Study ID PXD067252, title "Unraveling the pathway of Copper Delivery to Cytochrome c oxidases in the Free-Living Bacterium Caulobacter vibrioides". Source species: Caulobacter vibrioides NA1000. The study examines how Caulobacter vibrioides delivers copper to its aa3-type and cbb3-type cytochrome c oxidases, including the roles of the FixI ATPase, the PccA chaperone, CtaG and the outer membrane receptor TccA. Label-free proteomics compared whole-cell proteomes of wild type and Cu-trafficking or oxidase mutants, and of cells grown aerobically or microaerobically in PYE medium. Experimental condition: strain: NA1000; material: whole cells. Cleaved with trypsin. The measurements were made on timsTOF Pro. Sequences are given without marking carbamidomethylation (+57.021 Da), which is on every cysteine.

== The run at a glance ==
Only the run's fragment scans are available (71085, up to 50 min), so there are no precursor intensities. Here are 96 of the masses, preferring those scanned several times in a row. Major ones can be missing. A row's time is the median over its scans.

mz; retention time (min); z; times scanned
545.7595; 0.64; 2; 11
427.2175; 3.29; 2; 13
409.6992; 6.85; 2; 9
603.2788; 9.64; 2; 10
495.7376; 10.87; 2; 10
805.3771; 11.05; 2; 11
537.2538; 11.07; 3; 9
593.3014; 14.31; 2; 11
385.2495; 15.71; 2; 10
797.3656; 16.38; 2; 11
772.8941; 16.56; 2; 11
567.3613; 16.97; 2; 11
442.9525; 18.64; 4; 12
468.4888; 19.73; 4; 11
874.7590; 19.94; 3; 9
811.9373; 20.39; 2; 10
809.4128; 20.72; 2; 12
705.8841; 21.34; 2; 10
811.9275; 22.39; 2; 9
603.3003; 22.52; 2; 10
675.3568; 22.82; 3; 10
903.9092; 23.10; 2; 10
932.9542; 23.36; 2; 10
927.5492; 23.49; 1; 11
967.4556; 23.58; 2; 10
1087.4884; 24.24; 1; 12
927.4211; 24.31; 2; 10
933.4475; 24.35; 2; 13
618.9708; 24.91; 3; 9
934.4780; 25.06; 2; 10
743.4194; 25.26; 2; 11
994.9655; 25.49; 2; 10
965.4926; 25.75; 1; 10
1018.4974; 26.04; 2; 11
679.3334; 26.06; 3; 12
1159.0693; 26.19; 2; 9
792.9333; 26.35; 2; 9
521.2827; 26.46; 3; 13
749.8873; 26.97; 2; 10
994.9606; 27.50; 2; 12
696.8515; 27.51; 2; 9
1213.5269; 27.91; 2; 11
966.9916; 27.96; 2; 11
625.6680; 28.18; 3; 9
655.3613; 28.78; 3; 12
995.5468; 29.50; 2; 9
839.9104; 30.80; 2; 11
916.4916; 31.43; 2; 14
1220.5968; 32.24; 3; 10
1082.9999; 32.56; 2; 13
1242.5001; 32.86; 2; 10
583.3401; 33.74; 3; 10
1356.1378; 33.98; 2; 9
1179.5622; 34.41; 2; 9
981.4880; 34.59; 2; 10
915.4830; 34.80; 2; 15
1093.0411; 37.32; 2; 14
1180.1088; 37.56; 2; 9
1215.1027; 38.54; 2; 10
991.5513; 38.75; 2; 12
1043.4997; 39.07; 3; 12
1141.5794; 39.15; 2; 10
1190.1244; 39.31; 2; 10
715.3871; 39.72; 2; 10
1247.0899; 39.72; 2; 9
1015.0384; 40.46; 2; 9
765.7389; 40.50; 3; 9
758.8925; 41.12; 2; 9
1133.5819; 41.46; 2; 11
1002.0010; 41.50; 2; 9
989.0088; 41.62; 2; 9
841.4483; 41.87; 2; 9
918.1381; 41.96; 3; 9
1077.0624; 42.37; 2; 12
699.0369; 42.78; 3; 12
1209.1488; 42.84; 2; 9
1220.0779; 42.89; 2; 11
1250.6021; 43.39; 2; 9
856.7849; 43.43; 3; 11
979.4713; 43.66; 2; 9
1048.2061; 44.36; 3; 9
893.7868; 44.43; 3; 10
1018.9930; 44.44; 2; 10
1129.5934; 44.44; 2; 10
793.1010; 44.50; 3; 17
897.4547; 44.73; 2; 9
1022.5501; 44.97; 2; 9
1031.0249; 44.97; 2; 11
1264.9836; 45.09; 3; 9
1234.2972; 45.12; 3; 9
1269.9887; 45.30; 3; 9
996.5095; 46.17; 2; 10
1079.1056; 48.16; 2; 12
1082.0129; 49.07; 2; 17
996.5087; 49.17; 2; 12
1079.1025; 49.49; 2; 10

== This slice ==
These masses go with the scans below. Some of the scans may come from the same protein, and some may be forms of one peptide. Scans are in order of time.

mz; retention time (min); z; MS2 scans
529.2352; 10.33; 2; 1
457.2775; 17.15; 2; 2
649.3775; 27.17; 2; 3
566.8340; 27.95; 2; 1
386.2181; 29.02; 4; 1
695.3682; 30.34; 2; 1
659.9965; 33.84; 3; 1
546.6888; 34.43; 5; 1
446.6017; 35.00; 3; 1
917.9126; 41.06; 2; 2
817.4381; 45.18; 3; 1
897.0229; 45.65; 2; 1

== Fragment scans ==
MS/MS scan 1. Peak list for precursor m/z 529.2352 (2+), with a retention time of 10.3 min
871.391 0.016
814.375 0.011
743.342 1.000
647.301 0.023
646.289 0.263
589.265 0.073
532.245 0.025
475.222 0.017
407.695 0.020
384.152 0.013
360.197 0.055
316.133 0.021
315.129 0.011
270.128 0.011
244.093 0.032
Assignment: EGGAPGGGDNAR
Assignment confidence: high, 99%
Protein: histidine kinase (CCNA_01239, A0A0H3C621)
Marked peaks:
y3: 360.197
y4: 475.222
y5: 532.245
y6: 589.265
y7: 646.289
y8: 743.342
y9: 814.375
y9^2+: 407.695
y10: 871.391
b3: 244.093
b4: 315.129
internal PGGGD: 384.152

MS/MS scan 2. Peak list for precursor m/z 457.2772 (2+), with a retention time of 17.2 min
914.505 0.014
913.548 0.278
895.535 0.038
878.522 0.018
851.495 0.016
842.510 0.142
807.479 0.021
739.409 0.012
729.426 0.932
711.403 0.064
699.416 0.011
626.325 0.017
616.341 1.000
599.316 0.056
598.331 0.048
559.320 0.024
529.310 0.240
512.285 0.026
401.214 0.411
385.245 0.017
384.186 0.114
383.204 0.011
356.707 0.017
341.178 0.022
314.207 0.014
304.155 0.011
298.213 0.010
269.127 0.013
Assignment: ALLSKPER
Assignment confidence: high, 99%
Protein: UDP-N-acetylglucosamine--N-acetylmuramyl-(pentapeptide) pyrophosphoryl-undecaprenol N-acetylglucosamine transferase (murG, B8H091)
Marked peaks:
y3: 401.214
y4: 529.310
y5: 616.341
y6: 729.426
y7: 842.510
b3: 298.213
b4: 385.245
y3-H2O: 383.204
y3-NH3: 384.186
y4-NH3: 512.285
y5-H2O: 598.331
y5-NH3: 599.316
y6-NH3^2+: 356.707
parent: 913.548
internal LLS: 314.207

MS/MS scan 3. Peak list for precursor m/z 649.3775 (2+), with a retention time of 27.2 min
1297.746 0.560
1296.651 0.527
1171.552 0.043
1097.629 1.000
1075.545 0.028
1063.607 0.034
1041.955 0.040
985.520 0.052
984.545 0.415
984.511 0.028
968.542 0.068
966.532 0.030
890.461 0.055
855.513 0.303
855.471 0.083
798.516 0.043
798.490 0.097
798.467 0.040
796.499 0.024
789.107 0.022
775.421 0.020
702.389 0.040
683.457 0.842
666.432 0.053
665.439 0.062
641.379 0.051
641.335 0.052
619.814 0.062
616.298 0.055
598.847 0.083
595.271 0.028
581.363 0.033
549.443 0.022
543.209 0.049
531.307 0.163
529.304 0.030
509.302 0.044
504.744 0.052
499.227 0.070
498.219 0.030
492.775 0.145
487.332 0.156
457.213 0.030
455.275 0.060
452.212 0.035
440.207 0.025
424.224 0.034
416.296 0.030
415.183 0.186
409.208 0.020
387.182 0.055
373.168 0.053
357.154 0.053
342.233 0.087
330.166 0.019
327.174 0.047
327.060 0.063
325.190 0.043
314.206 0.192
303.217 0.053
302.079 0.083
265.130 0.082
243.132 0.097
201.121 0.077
Assignment: TVIEGDPVALKR
Assignment confidence: high, 99%
Protein: histidine kinase (CCNA_01239, A0A0H3C621)
Marked peaks:
y2: 303.217
y3: 416.296
y4: 487.332
y6: 683.457
y6^2+: 342.233
y7: 798.490
y8: 855.513
y9: 984.545
y9^2+: 492.775
y10: 1097.629
y11^2+: 598.847
b2: 201.121
b3: 314.206
y6-NH3: 666.432
y9-H2O: 966.532
parent: 1297.746
internal IE: 243.132
internal IEGD: 415.183

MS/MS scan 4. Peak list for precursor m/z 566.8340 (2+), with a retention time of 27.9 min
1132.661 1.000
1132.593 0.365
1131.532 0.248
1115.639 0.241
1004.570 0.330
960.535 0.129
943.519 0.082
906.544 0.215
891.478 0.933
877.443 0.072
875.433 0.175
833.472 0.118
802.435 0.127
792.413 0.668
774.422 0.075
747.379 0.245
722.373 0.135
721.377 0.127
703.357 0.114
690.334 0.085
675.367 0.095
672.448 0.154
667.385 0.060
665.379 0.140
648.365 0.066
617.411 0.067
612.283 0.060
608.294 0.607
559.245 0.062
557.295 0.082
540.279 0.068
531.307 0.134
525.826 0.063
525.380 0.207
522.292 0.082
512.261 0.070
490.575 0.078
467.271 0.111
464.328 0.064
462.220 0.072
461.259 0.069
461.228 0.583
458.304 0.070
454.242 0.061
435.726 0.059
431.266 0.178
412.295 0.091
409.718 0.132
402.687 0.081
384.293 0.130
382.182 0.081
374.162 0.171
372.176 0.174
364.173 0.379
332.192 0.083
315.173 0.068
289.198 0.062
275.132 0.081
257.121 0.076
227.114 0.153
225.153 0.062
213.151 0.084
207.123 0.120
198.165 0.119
Assignment: KIVALFPHHA
Assignment confidence: high, 99%
Protein: PerM-family permease (CCNA_00087, A0A0H3C5X4)
Marked peaks:
y2: 227.114
y3: 364.173
y4: 461.228
y5: 608.294
y6: 721.377
y7: 792.413
y8: 891.478
y9: 1004.570
b4: 412.295
b5: 525.380
b6: 672.448
b8: 906.544
parent: 1132.661
internal PHH: 372.176
internal VALF: 431.266

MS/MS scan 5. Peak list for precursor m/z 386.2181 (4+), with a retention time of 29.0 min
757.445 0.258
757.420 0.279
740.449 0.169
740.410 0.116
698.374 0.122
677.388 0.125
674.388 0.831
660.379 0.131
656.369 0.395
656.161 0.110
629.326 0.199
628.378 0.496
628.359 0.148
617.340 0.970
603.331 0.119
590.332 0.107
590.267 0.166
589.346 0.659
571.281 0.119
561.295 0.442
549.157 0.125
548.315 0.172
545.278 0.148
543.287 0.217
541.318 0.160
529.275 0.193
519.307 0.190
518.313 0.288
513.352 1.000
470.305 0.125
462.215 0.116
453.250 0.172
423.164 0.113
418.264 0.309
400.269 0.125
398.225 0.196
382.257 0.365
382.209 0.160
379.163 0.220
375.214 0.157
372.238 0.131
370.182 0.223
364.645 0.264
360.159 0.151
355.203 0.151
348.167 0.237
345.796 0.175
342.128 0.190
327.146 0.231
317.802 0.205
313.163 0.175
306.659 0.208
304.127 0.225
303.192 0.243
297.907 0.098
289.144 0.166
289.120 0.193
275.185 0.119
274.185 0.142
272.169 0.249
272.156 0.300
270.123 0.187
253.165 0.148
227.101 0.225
Assignment: FRIEAAPEDIRPK
Assignment confidence: high, 98%
Protein: histidine kinase (CCNA_01239, A0A0H3C621)
Marked peaks:
y3: 400.269
y4: 513.352
y5: 628.378
y6: 757.420
b5: 617.340
b12^2+: 698.374
y3-H2O: 382.257
b4-NH3: 529.275
a5: 589.346
internal PED: 342.128

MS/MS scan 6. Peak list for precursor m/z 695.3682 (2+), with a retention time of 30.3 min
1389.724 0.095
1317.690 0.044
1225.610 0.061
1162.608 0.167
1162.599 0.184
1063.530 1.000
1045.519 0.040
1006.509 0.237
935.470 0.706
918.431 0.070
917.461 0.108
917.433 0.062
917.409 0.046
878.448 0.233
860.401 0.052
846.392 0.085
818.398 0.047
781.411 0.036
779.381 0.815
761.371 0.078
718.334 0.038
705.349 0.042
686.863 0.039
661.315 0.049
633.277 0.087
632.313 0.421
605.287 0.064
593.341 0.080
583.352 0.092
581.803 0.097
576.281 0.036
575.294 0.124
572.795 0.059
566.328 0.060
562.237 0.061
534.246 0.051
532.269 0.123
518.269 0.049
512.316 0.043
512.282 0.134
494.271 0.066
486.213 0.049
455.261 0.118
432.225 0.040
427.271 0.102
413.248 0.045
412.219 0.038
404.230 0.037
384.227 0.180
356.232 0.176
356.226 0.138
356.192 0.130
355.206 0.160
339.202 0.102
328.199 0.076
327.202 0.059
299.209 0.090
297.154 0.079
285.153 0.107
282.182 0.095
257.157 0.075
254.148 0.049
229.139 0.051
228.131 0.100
Assignment: AGVVGAGVFGGYHAK
Assignment confidence: high, 99%
Protein: MviM-like NAD-dependent oxidoreductase (CCNA_02094, A0A0H3CB32)
Marked peaks:
y3: 355.206
y4: 518.269
y5: 575.294
y6: 632.313
y7: 779.381
y8: 878.448
y9: 935.470
y10: 1006.509
y11: 1063.530
y11^2+: 532.269
y12: 1162.599
y12^2+: 581.803
b3: 228.131
b4: 327.202
b5: 384.227
b6: 455.261
b7: 512.282
b7-H2O: 494.271
b8-H2O: 593.341
b14-H2O: 1225.610
a4: 299.209
a5: 356.226
parent: 1389.724
internal VGAG: 285.153

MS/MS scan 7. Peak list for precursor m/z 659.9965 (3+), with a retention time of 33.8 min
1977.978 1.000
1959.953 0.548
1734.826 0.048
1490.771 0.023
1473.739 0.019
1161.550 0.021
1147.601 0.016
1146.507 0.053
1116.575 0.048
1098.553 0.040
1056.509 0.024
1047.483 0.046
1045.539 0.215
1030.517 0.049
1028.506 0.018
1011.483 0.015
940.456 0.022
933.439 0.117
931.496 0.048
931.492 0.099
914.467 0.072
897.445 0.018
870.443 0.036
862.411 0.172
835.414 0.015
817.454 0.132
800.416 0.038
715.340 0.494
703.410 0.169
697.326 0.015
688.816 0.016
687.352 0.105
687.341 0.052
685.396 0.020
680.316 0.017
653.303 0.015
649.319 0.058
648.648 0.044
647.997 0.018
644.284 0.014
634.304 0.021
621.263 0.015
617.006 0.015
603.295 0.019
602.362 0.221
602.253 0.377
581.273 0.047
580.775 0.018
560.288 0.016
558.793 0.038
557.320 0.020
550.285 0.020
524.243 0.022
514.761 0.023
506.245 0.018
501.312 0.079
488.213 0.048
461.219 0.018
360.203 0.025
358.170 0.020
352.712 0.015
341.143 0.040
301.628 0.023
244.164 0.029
Assignment: not identified

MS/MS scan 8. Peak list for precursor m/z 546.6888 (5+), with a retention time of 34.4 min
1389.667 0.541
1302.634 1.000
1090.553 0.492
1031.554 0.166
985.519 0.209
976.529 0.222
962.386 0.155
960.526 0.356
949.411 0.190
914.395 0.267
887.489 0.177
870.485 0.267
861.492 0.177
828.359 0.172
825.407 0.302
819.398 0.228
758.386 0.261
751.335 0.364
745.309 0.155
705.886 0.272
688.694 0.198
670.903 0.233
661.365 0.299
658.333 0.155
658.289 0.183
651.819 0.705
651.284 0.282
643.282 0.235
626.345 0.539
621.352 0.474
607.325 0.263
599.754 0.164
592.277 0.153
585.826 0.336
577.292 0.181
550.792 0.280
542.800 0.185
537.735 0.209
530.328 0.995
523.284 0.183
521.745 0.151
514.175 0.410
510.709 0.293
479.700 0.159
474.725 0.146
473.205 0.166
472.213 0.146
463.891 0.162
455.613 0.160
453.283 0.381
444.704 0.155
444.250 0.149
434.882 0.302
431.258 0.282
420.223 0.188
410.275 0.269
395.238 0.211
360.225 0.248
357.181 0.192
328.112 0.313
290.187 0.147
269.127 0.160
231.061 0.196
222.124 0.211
Assignment: AGKPVYSEKPLAVSPDDADKMVAAAAK
Assignment confidence: fairly high, 90%
Protein: MviM-like NAD-dependent oxidoreductase (CCNA_02094, A0A0H3CB32)
Marked peaks:
y4: 360.225
y5: 431.258
y6: 530.328
y7: 661.365
y8^2+: 395.238
y11: 1090.553
y13: 1302.634
y13^2+: 651.819
y13^3+: 434.882
y14: 1389.667
y14^3+: 463.891
b5: 453.283
b9: 960.526
b11^2+: 585.826
b12^2+: 621.352
b14-NH3^2+: 705.886
internal DD: 231.061
internal PDD: 328.112
internal KPLA: 410.275
internal PDDAD: 514.175

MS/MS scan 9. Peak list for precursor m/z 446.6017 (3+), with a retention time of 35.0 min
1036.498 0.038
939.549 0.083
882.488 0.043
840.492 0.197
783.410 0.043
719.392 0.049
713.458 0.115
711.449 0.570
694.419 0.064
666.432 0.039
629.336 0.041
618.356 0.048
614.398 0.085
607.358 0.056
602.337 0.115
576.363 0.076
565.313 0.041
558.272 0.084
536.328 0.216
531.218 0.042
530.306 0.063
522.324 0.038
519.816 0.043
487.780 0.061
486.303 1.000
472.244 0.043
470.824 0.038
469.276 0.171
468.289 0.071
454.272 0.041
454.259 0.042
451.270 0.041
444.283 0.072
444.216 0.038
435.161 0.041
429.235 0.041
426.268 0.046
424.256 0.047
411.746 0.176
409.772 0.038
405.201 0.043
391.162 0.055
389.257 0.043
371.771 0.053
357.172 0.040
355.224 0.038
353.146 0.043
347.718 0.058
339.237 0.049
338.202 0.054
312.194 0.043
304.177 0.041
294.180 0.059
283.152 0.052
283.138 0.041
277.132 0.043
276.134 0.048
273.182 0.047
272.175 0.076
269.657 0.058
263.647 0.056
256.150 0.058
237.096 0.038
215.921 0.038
Assignment: WLVVEPKPTLR
Assignment confidence: high, 99%
Protein: histidine kinase (CCNA_01239, A0A0H3C621)
Marked peaks:
y3: 389.257
y4: 486.303
y5: 614.398
y6: 711.449
y7: 840.492
y8: 939.549
y9^2+: 519.816
y10^2+: 576.363
y4-H2O: 468.289
y4-NH3: 469.276
y6-NH3: 694.419
y6-NH3^2+: 347.718
y7-H2O^2+: 411.746
a2: 272.175
internal PKPT: 424.256

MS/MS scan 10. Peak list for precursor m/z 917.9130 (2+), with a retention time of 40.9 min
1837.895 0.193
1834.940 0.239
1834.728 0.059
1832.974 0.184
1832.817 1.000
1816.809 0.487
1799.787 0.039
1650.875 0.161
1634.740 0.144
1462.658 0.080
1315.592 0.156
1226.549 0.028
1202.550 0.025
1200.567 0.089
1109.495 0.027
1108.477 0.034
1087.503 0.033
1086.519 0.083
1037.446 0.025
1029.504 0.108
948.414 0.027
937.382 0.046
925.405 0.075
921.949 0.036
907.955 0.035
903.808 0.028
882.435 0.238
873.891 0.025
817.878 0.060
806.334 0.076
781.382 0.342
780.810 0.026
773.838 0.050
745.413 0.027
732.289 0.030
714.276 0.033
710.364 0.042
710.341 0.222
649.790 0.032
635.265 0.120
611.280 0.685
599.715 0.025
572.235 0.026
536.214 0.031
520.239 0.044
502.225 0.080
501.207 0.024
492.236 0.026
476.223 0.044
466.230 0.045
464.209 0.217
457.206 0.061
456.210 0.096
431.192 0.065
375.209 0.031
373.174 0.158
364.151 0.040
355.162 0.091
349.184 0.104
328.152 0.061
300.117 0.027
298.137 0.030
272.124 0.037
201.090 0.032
Assignment: AEATFDNGFTAVFDSSR
Assignment confidence: high, 99%
Protein: MviM-like NAD-dependent oxidoreductase (CCNA_02094, A0A0H3CB32)
Marked peaks:
y3: 349.184
y4: 464.209
y5: 611.280
y6: 710.341
y7: 781.382
y8: 882.435
y9: 1029.504
y10: 1086.519
y11: 1200.567
y12: 1315.592
y13: 1462.658
y15: 1634.740
y15^2+: 817.878
b2: 201.090
b3: 272.124
b4: 373.174
b5: 520.239
b6: 635.265
b8: 806.334
y12-NH3^2+: 649.790
y14-NH3^2+: 773.838
y16-NH3^2+: 873.891
b4-H2O: 355.162
b5-H2O: 502.225
b7-NH3: 732.289
b11-NH3: 1108.477
internal TFD: 364.151

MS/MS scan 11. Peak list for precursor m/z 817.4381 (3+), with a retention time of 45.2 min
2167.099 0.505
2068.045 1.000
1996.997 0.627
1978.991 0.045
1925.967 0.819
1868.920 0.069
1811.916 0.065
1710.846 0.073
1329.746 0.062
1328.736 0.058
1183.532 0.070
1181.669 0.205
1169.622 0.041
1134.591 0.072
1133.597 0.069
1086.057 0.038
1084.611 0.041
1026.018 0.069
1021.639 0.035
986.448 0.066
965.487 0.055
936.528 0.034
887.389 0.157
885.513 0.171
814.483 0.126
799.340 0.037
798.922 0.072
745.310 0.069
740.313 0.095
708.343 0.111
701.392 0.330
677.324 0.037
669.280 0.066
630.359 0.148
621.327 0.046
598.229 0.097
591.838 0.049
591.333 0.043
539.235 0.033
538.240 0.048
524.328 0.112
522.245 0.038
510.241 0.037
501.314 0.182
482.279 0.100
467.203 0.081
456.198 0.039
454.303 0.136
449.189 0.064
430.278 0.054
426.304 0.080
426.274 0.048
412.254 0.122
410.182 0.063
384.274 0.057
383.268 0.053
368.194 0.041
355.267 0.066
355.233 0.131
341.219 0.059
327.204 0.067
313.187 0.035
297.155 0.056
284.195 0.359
Assignment: LAVVAAGGTGGHMFPAQALAEALAAR
Assignment confidence: high, 99%
Protein: UDP-N-acetylglucosamine--N-acetylmuramyl-(pentapeptide) pyrophosphoryl-undecaprenol N-acetylglucosamine transferase (murG, B8H091)
Marked peaks:
y4: 430.278
y5: 501.314
y6: 630.359
y7: 701.392
y8: 814.483
y9: 885.513
y11: 1084.611
y12: 1181.669
y12^2+: 591.333
y13: 1328.736
y15^2+: 798.922
y17: 1710.846
y18: 1811.916
y19: 1868.920
y20: 1925.967
y21: 1996.997
y22: 2068.045
y23: 2167.099
y24^2+: 1133.597
b3: 284.195
b4: 383.268
b5: 454.303
y21-H2O: 1978.991
y22-NH3^2+: 1026.018
internal PAQ: 297.155
internal QAL: 313.187
internal ALAA: 327.204
internal AVVA: 341.219
internal PAQA: 368.194
y12^2+ isotope: 591.838
y13 isotope: 1329.746

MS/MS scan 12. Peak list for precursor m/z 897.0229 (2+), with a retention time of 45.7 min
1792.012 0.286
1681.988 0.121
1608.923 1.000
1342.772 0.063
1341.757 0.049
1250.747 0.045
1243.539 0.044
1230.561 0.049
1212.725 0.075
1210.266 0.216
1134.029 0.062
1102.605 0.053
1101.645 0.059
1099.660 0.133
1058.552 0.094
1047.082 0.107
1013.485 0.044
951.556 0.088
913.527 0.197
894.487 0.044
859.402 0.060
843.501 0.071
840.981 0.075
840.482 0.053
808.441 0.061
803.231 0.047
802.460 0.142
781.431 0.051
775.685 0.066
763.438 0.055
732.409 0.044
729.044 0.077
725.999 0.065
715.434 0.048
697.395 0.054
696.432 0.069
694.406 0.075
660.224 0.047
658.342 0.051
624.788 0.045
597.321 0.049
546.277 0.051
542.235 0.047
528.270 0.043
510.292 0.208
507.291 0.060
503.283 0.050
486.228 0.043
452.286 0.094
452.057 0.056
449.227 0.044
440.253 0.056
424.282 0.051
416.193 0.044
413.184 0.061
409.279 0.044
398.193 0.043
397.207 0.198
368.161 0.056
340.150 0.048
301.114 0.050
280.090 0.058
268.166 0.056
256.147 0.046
Assignment: LAPGLELSVAPTIGDLVK
Assignment confidence: fairly high, 90%
Protein: PerM-family permease (CCNA_00087, A0A0H3C5X4)
Marked peaks:
y9: 913.527
y12: 1212.725
y13: 1341.757
y16: 1608.923
y17^2+: 840.482
b5: 452.286
b7: 694.406
b8: 781.431
b10: 951.556
b8-H2O: 763.438
internal PGL: 268.166
internal PGLE: 397.207
internal PGLEL: 510.292
internal PGLELS: 597.321
y17^2+ isotope: 840.981
y13 isotope: 1342.772

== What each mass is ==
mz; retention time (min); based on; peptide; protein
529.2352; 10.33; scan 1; EGGAPGGGDNAR; histidine kinase (A0A0H3C621)
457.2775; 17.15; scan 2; ALLSKPER; murG
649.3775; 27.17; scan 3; TVIEGDPVALKR; histidine kinase (A0A0H3C621)
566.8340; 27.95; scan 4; KIVALFPHHA; PerM-family permease (A0A0H3C5X4)
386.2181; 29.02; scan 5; FRIEAAPEDIRPK; histidine kinase (A0A0H3C621)
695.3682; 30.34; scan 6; AGVVGAGVFGGYHAK; MviM-like NAD-dependent oxidoreductase (A0A0H3CB32)
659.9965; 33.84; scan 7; unknown; -
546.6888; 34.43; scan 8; AGKPVYSEKPLAVSPDDADKMVAAAAK; MviM-like NAD-dependent oxidoreductase (A0A0H3CB32)
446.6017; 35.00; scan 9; WLVVEPKPTLR; histidine kinase (A0A0H3C621)
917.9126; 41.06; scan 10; AEATFDNGFTAVFDSSR; MviM-like NAD-dependent oxidoreductase (A0A0H3CB32)
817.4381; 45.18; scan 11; LAVVAAGGTGGHMFPAQALAEALAAR; murG
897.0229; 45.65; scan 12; LAPGLELSVAPTIGDLVK; PerM-family permease (A0A0H3C5X4)

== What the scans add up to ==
- Scans 1, 3, 5 and 9: 4 peptides of histidine kinase (CCNA_01239, A0A0H3C621). These scans cover residues 145-156, 181-191, 293-305 and 364-375 of its 475 residues.
- Scans 2 and 11: 2 peptides of UDP-N-acetylglucosamine--N-acetylmuramyl-(pentapeptide) pyrophosphoryl-undecaprenol N-acetylglucosamine transferase (murG, B8H091). These scans cover residues 4-29 and 325-332 of its 361 residues.
- Scans 4 and 12: 2 peptides of PerM-family permease (CCNA_00087, A0A0H3C5X4). These scans cover residues 117-134 and 176-185 of its 369 residues.
- Scans 6, 8 and 10: 3 peptides of MviM-like NAD-dependent oxidoreductase (CCNA_02094, A0A0H3CB32). These scans cover residues 7-21, 86-112 and 199-215 of its 305 residues.